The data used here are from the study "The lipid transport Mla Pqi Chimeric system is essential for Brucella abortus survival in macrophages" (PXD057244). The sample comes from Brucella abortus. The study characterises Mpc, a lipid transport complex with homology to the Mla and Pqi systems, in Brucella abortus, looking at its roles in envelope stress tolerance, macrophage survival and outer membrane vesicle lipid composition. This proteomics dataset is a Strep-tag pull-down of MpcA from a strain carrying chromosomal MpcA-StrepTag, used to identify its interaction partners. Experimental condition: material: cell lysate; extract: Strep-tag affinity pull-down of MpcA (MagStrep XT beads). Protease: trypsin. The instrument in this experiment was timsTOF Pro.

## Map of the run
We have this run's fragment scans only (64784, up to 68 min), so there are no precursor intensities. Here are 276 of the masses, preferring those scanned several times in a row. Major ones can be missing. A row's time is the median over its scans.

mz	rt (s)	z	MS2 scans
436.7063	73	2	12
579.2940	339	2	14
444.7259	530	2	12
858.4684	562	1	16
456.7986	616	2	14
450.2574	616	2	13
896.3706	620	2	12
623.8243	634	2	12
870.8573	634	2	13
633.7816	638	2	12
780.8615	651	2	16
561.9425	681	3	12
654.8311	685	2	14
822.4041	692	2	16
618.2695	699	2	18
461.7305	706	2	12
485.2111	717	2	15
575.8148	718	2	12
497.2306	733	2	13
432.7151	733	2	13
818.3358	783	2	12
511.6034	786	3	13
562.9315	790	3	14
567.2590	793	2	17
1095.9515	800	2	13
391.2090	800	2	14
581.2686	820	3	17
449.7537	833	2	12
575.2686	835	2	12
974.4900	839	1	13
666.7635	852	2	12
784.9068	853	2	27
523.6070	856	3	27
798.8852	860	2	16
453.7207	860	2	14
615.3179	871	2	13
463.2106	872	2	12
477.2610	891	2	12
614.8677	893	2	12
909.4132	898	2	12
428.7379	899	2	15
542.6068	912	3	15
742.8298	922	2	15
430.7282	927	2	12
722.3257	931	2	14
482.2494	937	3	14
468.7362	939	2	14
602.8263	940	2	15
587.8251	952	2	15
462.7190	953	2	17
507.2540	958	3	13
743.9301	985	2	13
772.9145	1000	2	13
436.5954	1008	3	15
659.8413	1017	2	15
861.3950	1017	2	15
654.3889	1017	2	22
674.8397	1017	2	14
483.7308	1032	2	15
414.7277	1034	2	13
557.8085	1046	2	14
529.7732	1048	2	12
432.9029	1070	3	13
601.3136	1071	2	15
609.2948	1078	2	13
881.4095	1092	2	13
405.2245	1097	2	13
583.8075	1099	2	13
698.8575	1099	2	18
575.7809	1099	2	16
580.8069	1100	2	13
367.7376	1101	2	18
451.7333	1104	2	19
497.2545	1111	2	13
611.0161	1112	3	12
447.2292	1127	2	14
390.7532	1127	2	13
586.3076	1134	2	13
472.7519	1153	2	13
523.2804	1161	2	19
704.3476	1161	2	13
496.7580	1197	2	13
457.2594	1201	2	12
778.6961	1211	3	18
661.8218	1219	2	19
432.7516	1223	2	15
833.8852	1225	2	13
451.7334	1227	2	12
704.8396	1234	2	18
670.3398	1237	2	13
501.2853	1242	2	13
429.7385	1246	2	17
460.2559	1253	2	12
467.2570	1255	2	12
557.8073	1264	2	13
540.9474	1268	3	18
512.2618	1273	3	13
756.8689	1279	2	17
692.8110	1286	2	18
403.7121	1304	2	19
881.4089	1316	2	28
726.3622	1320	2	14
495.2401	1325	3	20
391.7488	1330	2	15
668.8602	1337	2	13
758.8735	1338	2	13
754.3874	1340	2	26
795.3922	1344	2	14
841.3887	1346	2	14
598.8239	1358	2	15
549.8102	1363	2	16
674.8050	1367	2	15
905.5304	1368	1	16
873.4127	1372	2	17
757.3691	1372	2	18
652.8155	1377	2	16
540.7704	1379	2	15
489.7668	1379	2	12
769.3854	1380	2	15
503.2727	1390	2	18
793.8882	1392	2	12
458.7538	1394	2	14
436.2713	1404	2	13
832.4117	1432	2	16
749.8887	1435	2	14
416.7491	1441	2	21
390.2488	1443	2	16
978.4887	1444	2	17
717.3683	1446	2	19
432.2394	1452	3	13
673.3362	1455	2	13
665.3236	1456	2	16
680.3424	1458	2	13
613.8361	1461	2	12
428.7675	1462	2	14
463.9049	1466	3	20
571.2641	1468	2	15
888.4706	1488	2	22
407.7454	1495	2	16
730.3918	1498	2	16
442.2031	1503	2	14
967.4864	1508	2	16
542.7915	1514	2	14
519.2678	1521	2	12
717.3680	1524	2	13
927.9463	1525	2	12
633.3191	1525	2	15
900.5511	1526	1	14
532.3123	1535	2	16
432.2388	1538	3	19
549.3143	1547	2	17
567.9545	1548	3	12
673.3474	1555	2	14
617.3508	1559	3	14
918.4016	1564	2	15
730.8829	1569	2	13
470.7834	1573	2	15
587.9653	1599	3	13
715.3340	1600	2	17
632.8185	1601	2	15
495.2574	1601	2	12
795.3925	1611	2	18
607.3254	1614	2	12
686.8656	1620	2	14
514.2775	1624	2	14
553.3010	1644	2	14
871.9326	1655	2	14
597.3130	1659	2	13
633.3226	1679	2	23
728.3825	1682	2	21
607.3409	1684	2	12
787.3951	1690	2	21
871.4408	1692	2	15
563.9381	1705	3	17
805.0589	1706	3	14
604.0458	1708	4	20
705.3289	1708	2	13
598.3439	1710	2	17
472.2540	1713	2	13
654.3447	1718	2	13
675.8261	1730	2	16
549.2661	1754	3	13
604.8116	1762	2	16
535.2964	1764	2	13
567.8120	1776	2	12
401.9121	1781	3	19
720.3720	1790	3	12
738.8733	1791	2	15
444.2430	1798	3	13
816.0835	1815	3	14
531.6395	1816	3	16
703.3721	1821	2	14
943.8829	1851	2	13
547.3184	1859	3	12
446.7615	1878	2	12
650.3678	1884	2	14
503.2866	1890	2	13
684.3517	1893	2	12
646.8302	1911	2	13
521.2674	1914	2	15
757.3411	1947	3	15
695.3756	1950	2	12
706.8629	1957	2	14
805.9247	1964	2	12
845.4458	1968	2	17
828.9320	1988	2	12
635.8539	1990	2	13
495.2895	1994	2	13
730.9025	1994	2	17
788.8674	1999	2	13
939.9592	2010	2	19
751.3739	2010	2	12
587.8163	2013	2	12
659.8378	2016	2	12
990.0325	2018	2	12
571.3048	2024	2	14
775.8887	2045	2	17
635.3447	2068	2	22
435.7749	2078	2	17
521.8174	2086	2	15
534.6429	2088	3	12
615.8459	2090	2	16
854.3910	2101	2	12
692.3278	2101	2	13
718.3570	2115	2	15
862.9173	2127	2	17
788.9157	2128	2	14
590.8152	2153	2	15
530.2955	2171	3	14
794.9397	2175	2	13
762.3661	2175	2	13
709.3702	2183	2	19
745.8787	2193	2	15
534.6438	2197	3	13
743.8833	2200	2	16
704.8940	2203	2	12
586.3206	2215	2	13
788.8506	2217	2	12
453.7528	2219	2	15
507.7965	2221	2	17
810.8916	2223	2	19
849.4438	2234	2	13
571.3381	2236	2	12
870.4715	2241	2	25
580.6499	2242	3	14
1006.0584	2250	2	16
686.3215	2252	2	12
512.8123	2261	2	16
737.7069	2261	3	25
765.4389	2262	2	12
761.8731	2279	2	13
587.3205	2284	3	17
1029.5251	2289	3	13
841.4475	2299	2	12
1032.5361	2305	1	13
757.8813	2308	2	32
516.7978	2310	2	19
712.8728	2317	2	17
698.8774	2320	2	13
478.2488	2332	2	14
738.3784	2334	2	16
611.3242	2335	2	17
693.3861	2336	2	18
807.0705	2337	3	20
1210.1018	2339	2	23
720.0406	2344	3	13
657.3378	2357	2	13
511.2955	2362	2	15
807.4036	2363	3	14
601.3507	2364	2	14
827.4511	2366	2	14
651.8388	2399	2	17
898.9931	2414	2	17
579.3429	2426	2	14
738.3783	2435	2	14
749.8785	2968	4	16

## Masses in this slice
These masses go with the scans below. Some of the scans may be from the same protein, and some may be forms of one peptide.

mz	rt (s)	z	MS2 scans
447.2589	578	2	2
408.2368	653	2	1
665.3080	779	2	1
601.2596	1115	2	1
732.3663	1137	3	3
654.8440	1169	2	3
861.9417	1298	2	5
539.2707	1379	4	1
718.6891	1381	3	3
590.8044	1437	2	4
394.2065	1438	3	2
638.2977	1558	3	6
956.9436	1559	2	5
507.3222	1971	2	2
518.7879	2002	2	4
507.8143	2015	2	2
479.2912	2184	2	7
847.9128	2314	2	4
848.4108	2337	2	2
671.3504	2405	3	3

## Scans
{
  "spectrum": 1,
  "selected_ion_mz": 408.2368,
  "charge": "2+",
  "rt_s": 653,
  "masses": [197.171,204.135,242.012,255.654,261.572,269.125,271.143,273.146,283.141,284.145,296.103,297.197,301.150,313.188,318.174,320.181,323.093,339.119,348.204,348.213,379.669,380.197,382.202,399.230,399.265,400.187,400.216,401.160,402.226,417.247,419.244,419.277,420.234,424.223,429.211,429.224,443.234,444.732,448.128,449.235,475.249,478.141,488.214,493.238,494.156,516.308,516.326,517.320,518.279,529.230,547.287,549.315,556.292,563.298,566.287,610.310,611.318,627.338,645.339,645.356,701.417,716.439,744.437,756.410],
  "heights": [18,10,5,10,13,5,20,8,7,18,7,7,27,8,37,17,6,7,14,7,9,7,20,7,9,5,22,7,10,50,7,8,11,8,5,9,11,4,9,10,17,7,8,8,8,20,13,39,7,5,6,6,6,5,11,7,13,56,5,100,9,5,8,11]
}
Plausible peptides:
1. AVEVVNGK 99%
From: Enolase (eno, Q57D07)
Marked peaks:
y2: 204.14
int VNG: 271.14
y3-NH3: 301.15
int VVN: 313.19
y3: 318.17
b4: 399.23
y4-NH3: 400.22
y4: 417.25
y5: 516.31
y6-H2O: 627.34
y6: 645.36
y7: 744.44

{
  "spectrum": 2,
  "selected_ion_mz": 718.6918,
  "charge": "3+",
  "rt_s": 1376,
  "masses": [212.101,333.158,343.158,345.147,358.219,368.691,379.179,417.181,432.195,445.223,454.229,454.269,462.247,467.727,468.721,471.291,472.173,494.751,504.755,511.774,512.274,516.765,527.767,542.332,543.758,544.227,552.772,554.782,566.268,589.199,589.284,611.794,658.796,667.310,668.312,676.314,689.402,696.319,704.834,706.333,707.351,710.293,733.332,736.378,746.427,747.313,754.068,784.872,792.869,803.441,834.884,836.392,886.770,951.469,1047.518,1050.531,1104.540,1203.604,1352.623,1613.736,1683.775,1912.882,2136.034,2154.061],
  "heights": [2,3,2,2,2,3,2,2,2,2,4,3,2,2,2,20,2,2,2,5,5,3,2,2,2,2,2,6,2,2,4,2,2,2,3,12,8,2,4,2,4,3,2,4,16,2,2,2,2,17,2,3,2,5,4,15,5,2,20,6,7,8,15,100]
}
Plausible peptides:
1. LKDAGHNTNVGDEGGFAPNLK 99%
From: Enolase (eno, Q57D07)
Marked peaks:
int GGFA: 333.16
b7 2+: 368.69
y4-NH3: 454.27
b9-NH3 2+: 467.73
y4: 471.29
b10-H2O 2+: 516.77
y5: 542.33
y11-H2O 2+: 543.76
y11 2+: 552.77
b12 2+: 611.79
b13-H2O 2+: 667.31
b13 2+: 676.31
y6: 689.40
b14-NH3 2+: 696.32
b14 2+: 704.83
b15 2+: 733.33
b7: 736.38
y7: 746.43
y8: 803.44
b9: 951.47
y10: 1047.52
b10: 1050.53
y11: 1104.54
y12: 1203.60
b17: 1683.78
y19: 1912.88
parent: 2154.06

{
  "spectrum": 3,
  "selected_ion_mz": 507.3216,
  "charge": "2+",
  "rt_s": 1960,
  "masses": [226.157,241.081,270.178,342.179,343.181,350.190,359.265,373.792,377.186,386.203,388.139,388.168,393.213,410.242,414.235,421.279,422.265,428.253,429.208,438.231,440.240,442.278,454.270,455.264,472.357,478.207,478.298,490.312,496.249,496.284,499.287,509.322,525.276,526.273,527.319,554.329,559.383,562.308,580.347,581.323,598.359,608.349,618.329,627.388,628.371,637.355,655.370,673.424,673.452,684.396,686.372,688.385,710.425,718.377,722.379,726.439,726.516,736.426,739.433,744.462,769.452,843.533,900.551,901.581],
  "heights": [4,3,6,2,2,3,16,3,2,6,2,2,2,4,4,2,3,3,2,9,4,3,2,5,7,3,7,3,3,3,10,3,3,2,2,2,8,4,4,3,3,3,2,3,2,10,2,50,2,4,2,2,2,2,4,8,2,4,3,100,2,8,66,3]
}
Plausible peptides:
1. LGVANSILVK 99%
From: Enolase (eno, Q57D07)
Marked peaks:
b3: 270.18
int GVAN: 342.18
y3: 359.27
int ANSI: 386.20
y8 2+: 422.27
int NSIL: 428.25
b5-NH3: 438.23
b5: 455.26
y4: 472.36
b6-NH3: 525.28
y5: 559.38
b7-H2O: 637.36
b7: 655.37
y6: 673.42
y7-H2O: 726.44
y7: 744.46
y8: 843.53
y9: 900.55

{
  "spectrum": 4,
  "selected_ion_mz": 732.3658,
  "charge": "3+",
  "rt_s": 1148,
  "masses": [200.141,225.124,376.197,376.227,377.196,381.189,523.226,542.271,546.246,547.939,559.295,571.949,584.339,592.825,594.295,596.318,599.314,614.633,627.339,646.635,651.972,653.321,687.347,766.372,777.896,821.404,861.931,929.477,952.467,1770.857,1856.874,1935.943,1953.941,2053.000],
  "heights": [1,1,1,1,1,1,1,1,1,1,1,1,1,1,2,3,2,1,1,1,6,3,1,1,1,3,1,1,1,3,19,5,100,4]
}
Plausible peptides:
1. AAVPSGASTGAHEAVELRDGGSR 90%
From: Enolase (eno, Q57D07)
Marked peaks:
y4: 376.20
y15 2+: 777.90
y16 2+: 821.40
y19: 1856.87
y20-H2O: 1935.94
y20: 1953.94
y21: 2053.00

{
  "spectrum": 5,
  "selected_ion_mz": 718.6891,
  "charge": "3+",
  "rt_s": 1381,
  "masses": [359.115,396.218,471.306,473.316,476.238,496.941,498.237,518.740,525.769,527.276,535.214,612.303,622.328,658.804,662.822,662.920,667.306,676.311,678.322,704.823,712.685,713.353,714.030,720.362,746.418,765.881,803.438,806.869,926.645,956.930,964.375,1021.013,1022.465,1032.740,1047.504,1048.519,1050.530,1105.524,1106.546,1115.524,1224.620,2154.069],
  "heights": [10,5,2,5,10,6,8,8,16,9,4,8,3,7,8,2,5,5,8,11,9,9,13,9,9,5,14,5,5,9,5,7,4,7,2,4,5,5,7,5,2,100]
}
The same precursor as scan 2 and at about the same time. Recurring here: that scan's b10, b13 2+, b14 2+, y7, y8 and y10.
Plausible peptides:
1. LKDAGHNTNVGDEGGFAPNLK 90%
From: Enolase (eno, Q57D07)
Marked peaks:
int GDEG: 359.12
b9 2+: 476.24
b10 2+: 525.77
b6: 622.33
b13-H2O 2+: 667.31
b13 2+: 676.31
b14 2+: 704.82
parent-H2O 3+: 712.69
y7: 746.42
y8: 803.44
b16 2+: 806.87
y19 2+: 956.93
y10: 1047.50
b10: 1050.53

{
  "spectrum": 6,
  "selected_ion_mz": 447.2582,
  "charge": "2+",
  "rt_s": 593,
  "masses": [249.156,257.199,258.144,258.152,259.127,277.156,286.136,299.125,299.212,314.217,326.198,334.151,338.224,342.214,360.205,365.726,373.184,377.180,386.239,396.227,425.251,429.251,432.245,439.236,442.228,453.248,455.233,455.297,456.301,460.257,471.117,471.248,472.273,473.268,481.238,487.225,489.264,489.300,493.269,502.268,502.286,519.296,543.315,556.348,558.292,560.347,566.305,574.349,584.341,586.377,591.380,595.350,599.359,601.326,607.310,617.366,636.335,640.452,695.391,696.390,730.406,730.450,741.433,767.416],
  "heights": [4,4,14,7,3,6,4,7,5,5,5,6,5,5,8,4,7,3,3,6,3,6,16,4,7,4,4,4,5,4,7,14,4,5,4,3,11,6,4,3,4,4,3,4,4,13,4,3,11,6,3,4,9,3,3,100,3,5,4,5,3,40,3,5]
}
Plausible peptides:
1. YLGKGVEK 99%
From: Enolase (eno, Q57D07)
Marked peaks:
y2-H2O: 258.14
y2-NH3: 259.13
b2: 277.16
int LGK: 299.21
int GKGV: 342.21
y7 2+: 365.73
y4: 432.25
b5-NH3: 502.27
b5: 519.30
y5-NH3: 543.32
y5: 560.35
y6-H2O: 599.36
y6: 617.37
y7: 730.45

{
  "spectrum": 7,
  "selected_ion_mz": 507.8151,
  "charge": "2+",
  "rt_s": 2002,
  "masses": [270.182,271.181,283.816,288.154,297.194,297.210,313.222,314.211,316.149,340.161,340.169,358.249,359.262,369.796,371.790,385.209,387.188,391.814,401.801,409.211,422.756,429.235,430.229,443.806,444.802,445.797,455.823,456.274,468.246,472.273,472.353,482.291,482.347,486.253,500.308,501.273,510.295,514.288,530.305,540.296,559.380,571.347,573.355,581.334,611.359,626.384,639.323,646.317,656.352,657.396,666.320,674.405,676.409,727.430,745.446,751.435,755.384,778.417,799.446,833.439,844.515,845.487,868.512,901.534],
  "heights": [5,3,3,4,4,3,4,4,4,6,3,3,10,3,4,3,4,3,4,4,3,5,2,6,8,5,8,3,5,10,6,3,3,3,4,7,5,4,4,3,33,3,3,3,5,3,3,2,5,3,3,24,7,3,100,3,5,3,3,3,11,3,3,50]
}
Relative to scan 3, this peptide measures about 0.99 Da heavier. The peaks in common include that scan's b3, y3, y4 and y5. Shifted by that mass, divided by the ion's charge: scan 3's b7 to 656.35, y6 to 674.41, y7 to 745.45, y8 to 844.52, y8 2+ to 422.76.
Plausible peptides:
1. LGVAN[Deamidated]SILVK 99%
From: Enolase (eno, Q57D07)
Marked peaks:
b3: 270.18
int N[Deamidated]SI: 316.15
y3: 359.26
int AN[Deamidated]SI: 387.19
y8 2+: 422.76
int N[Deamidated]SIL: 429.24
y4: 472.35
y5: 559.38
b7-NH3: 639.32
b7: 656.35
y6: 674.41
y7-H2O: 727.43
y7: 745.45
b8-H2O: 751.44
y8: 844.52
b9: 868.51
y9: 901.53

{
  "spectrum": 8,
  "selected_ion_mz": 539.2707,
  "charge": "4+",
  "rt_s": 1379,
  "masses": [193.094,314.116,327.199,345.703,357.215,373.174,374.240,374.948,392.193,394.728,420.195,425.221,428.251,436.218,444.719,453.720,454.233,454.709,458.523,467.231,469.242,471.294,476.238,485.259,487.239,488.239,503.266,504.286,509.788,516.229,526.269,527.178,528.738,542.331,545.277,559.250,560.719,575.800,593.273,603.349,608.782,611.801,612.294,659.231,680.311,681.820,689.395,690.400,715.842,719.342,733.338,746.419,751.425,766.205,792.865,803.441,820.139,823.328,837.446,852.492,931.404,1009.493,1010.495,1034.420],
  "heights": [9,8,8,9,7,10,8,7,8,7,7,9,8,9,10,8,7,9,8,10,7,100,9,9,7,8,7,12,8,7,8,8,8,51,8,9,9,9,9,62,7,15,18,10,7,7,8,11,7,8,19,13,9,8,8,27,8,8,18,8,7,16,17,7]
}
Same neutral mass as scan 2, at another charge and at about the same time. Shared peaks include that scan's b12 2+, b15 2+, y4, y5, y6, y7 and y8.
Plausible peptides:
1. LKDAGHNTNVGDEGGFAPNLK 99%
From: Enolase (eno, Q57D07)
Marked peaks:
b3: 357.22
y3: 374.24
b4: 428.25
b9-H2O 2+: 467.23
y4: 471.29
b9 2+: 476.24
y5: 542.33
b11-H2O 2+: 545.28
b12 2+: 611.80
y6: 689.40
b7-NH3: 719.34
b15 2+: 733.34
y7: 746.42
y8: 803.44

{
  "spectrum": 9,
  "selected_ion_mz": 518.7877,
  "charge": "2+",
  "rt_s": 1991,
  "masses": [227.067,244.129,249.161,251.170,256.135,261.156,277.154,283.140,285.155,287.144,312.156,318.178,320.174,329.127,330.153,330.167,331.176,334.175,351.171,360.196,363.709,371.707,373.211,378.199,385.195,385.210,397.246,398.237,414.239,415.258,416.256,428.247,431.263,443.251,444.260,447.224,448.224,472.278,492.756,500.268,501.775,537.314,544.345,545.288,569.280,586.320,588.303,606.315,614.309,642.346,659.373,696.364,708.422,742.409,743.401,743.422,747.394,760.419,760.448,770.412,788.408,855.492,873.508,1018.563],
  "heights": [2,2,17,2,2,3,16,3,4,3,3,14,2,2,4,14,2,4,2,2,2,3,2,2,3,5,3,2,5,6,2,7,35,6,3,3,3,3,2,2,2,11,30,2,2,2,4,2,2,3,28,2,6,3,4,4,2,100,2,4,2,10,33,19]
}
Plausible peptides:
1. YLTDLIGNK 99%
From: Enolase (eno, Q57D07)
Marked peaks:
y2-NH3: 244.13
a2: 249.16
y2: 261.16
b2: 277.15
int IGN: 285.16
int LTD-H2O: 312.16
y3: 318.18
int LTD: 330.17
b3-H2O: 360.20
y7-H2O 2+: 371.71
b3: 378.20
int LIGN: 398.24
y4-NH3: 414.24
y8-H2O 2+: 428.25
y4: 431.26
int LTDL: 443.25
y5: 544.35
b5-H2O: 588.30
b5: 606.32
y6-NH3: 642.35
y6: 659.37
y7-H2O: 742.41
y7-NH3: 743.40
y7: 760.42
y8-H2O: 855.49
y8: 873.51

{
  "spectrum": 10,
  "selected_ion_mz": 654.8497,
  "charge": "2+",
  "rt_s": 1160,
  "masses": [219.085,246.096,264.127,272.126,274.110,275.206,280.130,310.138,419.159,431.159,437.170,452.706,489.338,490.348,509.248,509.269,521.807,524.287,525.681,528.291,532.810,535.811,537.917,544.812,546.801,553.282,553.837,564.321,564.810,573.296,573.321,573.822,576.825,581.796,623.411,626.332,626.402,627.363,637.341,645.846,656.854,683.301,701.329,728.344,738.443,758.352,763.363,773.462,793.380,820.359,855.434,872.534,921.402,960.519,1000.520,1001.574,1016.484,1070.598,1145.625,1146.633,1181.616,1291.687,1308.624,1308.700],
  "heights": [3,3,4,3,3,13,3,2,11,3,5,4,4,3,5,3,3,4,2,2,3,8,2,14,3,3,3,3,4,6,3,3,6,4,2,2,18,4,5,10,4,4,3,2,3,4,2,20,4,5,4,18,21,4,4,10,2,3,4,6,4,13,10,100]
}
Plausible peptides:
1. YGSEVFHTLKK 99%
From: Enolase (eno, Q57D07)
Marked peaks:
y2: 275.21
a3: 280.13
b4-H2O: 419.16
b4: 437.17
y4: 489.34
y9 2+: 544.81
y10-NH3 2+: 564.81
y10 2+: 573.32
y10 2+ M+1: 573.82
b10 2+: 581.80
y5: 626.40
parent-H2O 2+: 645.85
b6: 683.30
y6: 773.46
b7: 820.36
y7: 872.53
b8: 921.40
y8: 1001.57
b9-H2O: 1016.48
y9-H2O: 1070.60
y10: 1145.63

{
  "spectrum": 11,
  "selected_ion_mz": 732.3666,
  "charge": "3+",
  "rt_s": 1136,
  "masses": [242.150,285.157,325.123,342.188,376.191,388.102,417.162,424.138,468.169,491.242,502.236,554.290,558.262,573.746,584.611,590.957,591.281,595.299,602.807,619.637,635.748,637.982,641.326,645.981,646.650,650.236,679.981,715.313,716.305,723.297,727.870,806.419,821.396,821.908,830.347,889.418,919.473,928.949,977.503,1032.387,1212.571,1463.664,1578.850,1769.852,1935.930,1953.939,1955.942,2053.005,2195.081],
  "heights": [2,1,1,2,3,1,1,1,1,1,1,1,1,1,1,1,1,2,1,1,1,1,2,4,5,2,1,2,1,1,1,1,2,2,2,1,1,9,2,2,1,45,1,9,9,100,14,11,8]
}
The same precursor as scan 4 and at about the same time. Shared peaks include that scan's y4, y16 2+, y20 and y21.
Plausible peptides:
1. AAVPSGASTGAHEAVELRDGGSR 90%
From: Enolase (eno, Q57D07)
Marked peaks:
b3: 242.15
y4: 376.19
b7: 554.29
b8: 641.33
y16 2+: 821.40
y19 2+: 928.95
y18: 1769.85
y20-H2O: 1935.93
y20: 1953.94
y21: 2053.01
parent: 2195.08

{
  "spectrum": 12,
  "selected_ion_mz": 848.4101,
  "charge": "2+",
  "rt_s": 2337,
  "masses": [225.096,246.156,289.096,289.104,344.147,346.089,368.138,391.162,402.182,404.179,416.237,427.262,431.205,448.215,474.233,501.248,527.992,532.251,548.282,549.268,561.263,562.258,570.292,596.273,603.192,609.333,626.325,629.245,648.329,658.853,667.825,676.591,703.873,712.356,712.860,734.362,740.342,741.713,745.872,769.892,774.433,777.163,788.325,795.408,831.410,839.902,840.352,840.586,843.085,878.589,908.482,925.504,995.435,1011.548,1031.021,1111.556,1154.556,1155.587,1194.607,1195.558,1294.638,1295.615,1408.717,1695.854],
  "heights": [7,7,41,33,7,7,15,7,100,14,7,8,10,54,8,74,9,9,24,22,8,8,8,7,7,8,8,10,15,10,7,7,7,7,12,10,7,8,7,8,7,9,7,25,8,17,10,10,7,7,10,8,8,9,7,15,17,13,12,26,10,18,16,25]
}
Plausible peptides:
1. C[Carbamidomethyl]QLVGDDLFVTN[Deamidated]SAR 90%
From: Enolase (eno, Q57D07)
Marked peaks:
y2: 246.16
b2: 289.10
int DDL: 344.15
b3: 402.18
y4: 448.22
b4: 501.25
y5: 549.27
y10-NH3 2+: 561.26
y6: 648.33
b7: 788.33
y7: 795.41
parent-NH3 2+: 839.90
y8: 908.48
y11: 1195.56
y12: 1294.64

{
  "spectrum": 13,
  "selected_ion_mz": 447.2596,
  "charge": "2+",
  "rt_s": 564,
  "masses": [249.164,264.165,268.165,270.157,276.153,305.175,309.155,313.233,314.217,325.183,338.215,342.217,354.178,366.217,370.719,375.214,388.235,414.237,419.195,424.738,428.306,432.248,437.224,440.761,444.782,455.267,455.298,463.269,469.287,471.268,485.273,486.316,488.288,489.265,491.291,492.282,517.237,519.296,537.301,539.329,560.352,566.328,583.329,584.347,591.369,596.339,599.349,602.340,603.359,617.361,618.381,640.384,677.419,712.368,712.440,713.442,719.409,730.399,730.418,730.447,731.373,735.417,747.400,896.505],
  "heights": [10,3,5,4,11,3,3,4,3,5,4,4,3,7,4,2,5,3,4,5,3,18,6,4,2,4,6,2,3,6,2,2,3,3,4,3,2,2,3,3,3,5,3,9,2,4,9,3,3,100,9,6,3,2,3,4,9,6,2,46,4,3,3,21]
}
The same precursor as scan 6 and at about the same time. Recurring here: scan 6's b5, y4, y6 and y7.
Plausible peptides:
1. YLGKGVEK 99%
From: Enolase (eno, Q57D07)
Marked peaks:
a2: 249.16
y2: 276.15
y4-H2O: 414.24
y4: 432.25
b5: 519.30
y6-H2O: 599.35
y6: 617.36
y7-H2O: 712.44
a7: 719.41
y7: 730.45
b7: 747.40

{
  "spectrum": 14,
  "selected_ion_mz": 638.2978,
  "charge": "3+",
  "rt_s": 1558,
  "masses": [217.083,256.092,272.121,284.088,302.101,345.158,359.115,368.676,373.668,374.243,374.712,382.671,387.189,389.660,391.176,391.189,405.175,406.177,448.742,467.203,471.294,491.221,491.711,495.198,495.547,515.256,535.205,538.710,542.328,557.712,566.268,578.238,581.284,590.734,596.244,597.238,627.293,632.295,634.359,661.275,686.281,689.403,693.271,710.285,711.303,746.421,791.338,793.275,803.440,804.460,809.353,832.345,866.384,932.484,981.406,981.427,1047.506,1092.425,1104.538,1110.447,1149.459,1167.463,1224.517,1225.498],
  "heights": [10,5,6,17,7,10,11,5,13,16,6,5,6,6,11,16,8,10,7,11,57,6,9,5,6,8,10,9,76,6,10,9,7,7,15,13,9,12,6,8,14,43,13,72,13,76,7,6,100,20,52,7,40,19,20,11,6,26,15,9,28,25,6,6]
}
Relative to scan 5, this peptide measures about 241.17 Da lighter. Recurring here: scan 5's y7, y8 and y10. Moved by the same mass, divided by the ion's charge: scan 5's b10 to 809.35 (b8 here), b10 2+ to 405.18 (b8 2+ here), b16 2+ to 686.28 (b14 2+ here).
Plausible peptides:
1. DAGHNTNVGDEGGFAPNLK 99%
From: Enolase (eno, Q57D07)
Marked peaks:
int GDE-H2O: 284.09
int GDE: 302.10
y3: 374.24
b8 2+: 405.18
a5: 467.20
y4: 471.29
b5: 495.20
y10-H2O 2+: 515.26
y5: 542.33
b6-H2O: 578.24
b6: 596.24
parent-H2O 3+: 632.30
b14 2+: 686.28
y6: 689.40
b7-NH3: 693.27
b7: 710.29
y7: 746.42
b8-H2O: 791.34
y8: 803.44
b8: 809.35
b9: 866.38
y9: 932.48
b10: 981.41
y10: 1047.51
b11-H2O: 1092.43
y11: 1104.54
b11: 1110.45
b12-H2O: 1149.46
b12: 1167.46

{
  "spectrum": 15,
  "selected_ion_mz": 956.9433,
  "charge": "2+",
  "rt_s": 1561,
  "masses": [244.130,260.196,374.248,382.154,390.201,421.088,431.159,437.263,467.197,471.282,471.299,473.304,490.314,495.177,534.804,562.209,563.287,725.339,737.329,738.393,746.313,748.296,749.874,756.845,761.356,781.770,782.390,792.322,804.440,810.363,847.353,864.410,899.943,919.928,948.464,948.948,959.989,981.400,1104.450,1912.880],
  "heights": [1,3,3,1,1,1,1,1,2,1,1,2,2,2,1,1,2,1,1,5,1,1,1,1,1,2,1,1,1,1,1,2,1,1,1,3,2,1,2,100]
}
Plausible peptides:
1. DAGHNTNVGDEGGFAPNLK 60%
From: Enolase (eno, Q57D07), if the peptide is right
Marked peaks:
y2: 260.20
y4: 471.30
b8-NH3: 792.32
b10: 981.40
parent: 1912.88

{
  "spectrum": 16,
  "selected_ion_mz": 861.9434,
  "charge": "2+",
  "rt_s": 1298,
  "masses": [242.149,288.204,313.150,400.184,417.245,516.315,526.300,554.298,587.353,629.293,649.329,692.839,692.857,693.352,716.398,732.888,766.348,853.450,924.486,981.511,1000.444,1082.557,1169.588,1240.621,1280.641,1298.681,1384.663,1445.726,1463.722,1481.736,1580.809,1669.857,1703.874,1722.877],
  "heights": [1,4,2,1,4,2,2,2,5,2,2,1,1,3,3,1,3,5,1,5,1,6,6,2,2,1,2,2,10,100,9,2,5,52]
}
Compared with scan 4, the neutral mass is about 472.20 Da lighter. Moved by the same mass: that scan's y19 to 1384.66 (y14 here), y20 to 1481.74 (y15 here), y21 to 1580.81 (y16 here).
Plausible peptides:
1. AAVPSGASTGAHEAVELR 99%
From: Enolase (eno, Q57D07)
Marked peaks:
b3: 242.15
y2: 288.20
int PSGA: 313.15
int PSGAS: 400.18
y3: 417.25
y4: 516.32
a7: 526.30
b7: 554.30
y5: 587.35
y13 2+: 649.33
y14 2+: 692.84
y6: 716.40
y7: 853.45
y8: 924.49
y9: 981.51
y10: 1082.56
y11: 1169.59
y12: 1240.62
y13-NH3: 1280.64
y14: 1384.66
y15-H2O: 1463.72
y15: 1481.74
y16: 1580.81
parent: 1722.88

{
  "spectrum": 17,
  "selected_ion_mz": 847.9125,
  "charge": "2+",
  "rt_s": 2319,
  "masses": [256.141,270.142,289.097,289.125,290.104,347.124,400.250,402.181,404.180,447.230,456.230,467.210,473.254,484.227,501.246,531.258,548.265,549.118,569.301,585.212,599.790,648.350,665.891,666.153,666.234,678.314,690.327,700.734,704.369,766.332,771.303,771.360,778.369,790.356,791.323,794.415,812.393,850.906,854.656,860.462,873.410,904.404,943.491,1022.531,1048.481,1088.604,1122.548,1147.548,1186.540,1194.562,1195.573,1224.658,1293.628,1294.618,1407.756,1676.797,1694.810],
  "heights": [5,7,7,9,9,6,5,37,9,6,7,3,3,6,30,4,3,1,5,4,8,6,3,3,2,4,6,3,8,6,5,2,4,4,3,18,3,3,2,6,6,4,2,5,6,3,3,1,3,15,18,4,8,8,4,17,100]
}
Against scan 12, this peptide measures about 1.00 Da lighter. The peaks in common include scan 12's b2, b3 and b4. Shifted by that mass: that scan's y4 to 447.23, y7 to 794.42, y11 to 1194.56, y12 to 1293.63.
Plausible peptides:
1. C[Carbamidomethyl]QLVGDDLFVTNSAR 99%
From: Enolase (eno, Q57D07)
Marked peaks:
b2: 289.10
b3: 402.18
y4: 447.23
a4: 473.25
b4-NH3: 484.23
b4: 501.25
y5-NH3: 531.26
b7-NH3: 771.30
y7: 794.42
y9: 1022.53
b9: 1048.48
b10: 1147.55
y11: 1194.56
y11 M+1: 1195.57
y12: 1293.63
parent: 1694.81

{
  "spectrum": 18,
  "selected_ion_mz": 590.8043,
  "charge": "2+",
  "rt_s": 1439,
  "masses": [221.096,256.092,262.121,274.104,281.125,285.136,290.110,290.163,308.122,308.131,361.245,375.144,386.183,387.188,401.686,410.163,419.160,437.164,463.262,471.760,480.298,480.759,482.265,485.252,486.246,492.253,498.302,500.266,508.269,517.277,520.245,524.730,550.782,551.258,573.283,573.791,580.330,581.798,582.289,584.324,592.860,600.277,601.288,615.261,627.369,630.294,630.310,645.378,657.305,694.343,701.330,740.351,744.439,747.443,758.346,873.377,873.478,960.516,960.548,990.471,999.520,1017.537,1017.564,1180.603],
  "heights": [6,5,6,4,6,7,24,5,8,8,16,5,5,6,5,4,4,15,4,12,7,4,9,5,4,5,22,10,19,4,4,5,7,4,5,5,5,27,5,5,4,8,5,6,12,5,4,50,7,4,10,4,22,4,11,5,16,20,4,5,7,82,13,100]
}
Against scan 10, the neutral mass is about 128.09 Da lighter. Shared peaks include that scan's b4. Moved by the same mass: that scan's y4 to 361.25 (y3 here), y5 to 498.30 (y4 here), y6 to 645.38 (y5 here), y7 to 744.44 (y6 here), y8 to 873.48 (y7 here).
Plausible peptides:
1. YGSEVFHTLK 99%
From: Enolase (eno, Q57D07)
Marked peaks:
b2: 221.10
int GSE-H2O: 256.09
int GSE: 274.10
int FH: 285.14
b3-H2O: 290.11
b3: 308.12
y3: 361.25
int FHT: 386.18
b7-H2O 2+: 401.69
b4-H2O: 419.16
b4: 437.16
y8-H2O 2+: 471.76
y4-H2O: 480.30
y8 2+: 480.76
int VFHT: 485.25
y4: 498.30
y9-H2O 2+: 500.27
parent-H2O 2+: 581.80
parent-NH3 2+: 582.29
y5-H2O: 627.37
y5: 645.38
y6: 744.44
y7: 873.48
y8: 960.52
y9-H2O: 999.52
y9: 1017.54
parent: 1180.60

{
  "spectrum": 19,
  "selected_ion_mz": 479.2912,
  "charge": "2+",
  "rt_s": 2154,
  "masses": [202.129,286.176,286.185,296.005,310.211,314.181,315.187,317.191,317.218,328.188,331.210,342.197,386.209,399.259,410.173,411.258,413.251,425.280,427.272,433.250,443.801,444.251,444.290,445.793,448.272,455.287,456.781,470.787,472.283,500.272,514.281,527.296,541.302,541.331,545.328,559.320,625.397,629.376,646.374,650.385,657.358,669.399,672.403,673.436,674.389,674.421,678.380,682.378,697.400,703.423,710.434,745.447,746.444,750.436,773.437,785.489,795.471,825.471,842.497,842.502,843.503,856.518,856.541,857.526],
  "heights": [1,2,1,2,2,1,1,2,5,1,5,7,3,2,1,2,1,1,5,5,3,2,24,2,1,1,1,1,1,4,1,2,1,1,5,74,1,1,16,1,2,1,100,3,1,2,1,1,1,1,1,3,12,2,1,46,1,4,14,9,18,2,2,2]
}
Plausible peptides:
1. TAIIDIVGR 99%
From: Enolase (eno, Q57D07)
Marked peaks:
b3: 286.18
y3-NH3: 314.18
y6-NH3 2+: 328.19
y3: 331.21
b4: 399.26
y4-NH3: 427.27
y4: 444.29
int IIDI: 455.29
b5: 514.28
y5-H2O: 541.30
y5: 559.32
y6: 672.40
y7: 785.49
y8: 856.52
Apparently also in the isolation window: LPVTLDGLK (2+), giving b3 310.21, y3 317.22, b4 411.26, y5 545.33, y6 646.37, y7 745.45, y8 842.50

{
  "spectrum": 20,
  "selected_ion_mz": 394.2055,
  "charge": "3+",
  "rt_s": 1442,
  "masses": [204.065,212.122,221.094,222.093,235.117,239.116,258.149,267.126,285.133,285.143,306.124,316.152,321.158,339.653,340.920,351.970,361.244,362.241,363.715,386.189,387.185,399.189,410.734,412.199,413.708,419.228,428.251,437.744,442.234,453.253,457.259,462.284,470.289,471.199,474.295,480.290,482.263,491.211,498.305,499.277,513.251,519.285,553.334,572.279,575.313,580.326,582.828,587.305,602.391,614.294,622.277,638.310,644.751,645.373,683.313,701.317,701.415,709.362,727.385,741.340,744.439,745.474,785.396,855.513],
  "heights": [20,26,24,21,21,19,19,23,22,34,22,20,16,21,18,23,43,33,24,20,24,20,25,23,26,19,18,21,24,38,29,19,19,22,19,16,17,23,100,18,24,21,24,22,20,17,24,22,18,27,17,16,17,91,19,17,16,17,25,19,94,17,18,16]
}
Same neutral mass as scan 18, in a different charge state and at about the same time. The peaks in common include scan 18's b2, y3, y4, y5 and y6.
Plausible peptides:
1. YGSEVFHTLK 99%
From: Enolase (eno, Q57D07)
Marked peaks:
b2: 221.09
int SEV: 316.15
y3: 361.24
y6-H2O 2+: 363.72
y4-H2O: 480.29
y4: 498.31
y5: 645.37
b6: 683.31
y6: 744.44

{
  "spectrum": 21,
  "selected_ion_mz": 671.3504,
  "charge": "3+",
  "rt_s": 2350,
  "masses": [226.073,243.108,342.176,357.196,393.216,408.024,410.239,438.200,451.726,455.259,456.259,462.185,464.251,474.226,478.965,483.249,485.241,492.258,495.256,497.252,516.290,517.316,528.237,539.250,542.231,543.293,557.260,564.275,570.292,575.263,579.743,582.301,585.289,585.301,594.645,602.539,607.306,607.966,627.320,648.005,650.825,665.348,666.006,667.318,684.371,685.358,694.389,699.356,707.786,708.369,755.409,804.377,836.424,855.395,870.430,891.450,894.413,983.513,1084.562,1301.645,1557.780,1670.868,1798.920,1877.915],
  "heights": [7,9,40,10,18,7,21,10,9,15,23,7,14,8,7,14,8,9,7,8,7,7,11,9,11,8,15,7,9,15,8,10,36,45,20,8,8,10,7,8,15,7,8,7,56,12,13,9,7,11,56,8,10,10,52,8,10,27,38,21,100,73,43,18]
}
Plausible peptides:
1. VNQIGSLSETLDAVETAHK 99%
From: Enolase (eno, Q57D07)
Marked peaks:
int NQ: 243.11
b3: 342.18
b4: 455.26
y4: 456.26
y9-H2O 2+: 483.25
y9 2+: 492.26
b5-NH3: 495.26
y5: 585.30
y11 2+: 607.31
y12 2+: 650.83
parent-H2O 3+: 665.35
y6: 684.37
b7-H2O: 694.39
y7: 755.41
y8: 870.43
y17-NH3 2+: 891.45
y9: 983.51
y10: 1084.56
y15: 1557.78
y16: 1670.87
y17: 1798.92

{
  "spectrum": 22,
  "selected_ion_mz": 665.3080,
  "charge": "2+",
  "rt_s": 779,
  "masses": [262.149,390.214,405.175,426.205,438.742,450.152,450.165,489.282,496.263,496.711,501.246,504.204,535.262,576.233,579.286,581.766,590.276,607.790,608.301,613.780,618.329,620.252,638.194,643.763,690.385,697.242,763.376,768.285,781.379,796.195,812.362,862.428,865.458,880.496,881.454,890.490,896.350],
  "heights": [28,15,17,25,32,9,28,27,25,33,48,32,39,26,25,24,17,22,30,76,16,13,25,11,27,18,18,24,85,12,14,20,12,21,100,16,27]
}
Plausible peptides:
1. DGNYVYEGERK 99%
From: Enolase (eno, Q57D07)
Marked peaks:
int YVY: 426.21
b4: 450.17
y4: 489.28
y9 2+: 579.29
y10 2+: 607.79
y5: 618.33
y6-H2O: 763.38
y6: 781.38
y7-H2O: 862.43

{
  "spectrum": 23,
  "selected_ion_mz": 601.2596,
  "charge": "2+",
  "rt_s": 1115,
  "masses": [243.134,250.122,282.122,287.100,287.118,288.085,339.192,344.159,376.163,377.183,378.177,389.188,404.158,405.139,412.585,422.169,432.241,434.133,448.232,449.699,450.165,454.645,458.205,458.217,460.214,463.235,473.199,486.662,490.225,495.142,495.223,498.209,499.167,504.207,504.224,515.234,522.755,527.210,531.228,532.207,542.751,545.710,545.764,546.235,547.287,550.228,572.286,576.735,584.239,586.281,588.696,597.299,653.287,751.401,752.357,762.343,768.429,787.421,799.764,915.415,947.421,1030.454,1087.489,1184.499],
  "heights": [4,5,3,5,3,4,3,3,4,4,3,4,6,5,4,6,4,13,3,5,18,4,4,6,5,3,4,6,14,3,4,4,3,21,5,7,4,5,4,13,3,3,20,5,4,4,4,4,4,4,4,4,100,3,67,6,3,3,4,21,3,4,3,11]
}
Relative to scan 22, this peptide measures about 128.10 Da lighter. Shared peaks include scan 22's b4. Shifted by that mass, divided by the ion's charge: scan 22's y5 to 490.23 (y4 here), y6 to 653.29 (y5 here), y9 2+ to 515.23 (y8 2+ here).
Plausible peptides:
1. DGNYVYEGER 99%
From: Enolase (eno, Q57D07)
Marked peaks:
b3: 287.10
y3-NH3: 344.16
int NYV: 377.18
a4: 422.17
y7-NH3 2+: 449.70
b4: 450.17
y7 2+: 458.22
y4-NH3: 473.20
y4: 490.23
y8 2+: 515.23
b5-H2O: 531.23
b5-NH3: 532.21
y5: 653.29
y6: 752.36
y7: 915.42

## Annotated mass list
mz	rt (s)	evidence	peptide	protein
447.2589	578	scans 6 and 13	YLGKGVEK	eno
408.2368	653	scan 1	AVEVVNGK	eno
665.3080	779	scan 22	DGNYVYEGERK	eno
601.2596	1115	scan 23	DGNYVYEGER	eno
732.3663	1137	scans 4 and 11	AAVPSGASTGAHEAVELRDGGSR	eno
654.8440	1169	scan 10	YGSEVFHTLKK	eno
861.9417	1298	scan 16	AAVPSGASTGAHEAVELR	eno
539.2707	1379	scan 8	LKDAGHNTNVGDEGGFAPNLK	eno
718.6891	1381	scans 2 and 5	LKDAGHNTNVGDEGGFAPNLK	eno
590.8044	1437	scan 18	YGSEVFHTLK	eno
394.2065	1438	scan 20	YGSEVFHTLK	eno
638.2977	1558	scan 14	DAGHNTNVGDEGGFAPNLK	eno
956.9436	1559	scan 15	DAGHNTNVGDEGGFAPNLK (uncertain)	eno, if the peptide is right
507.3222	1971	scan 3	LGVANSILVK	eno
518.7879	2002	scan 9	YLTDLIGNK	eno
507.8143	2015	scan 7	LGVAN[Deamidated]SILVK	eno
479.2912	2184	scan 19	TAIIDIVGR	eno
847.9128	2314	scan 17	C[Carbamidomethyl]QLVGDDLFVTNSAR	eno
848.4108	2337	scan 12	C[Carbamidomethyl]QLVGDDLFVTN[Deamidated]SAR	eno
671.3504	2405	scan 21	VNQIGSLSETLDAVETAHK	eno

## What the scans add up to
- Scans 1, 2, 3, 4, 5, 6, 7, 8, 9, 10, 11, 12, 13, 14, 16, 17, 18, 19, 20, 21, 22 and 23: 15 peptides of Enolase (eno, Q57D07). These scans cover residues 2-10, 35-73, 180-190, 192-212, 250-260, 297-320 and 327-355 of its 425 residues. Scan 15 may belong here too.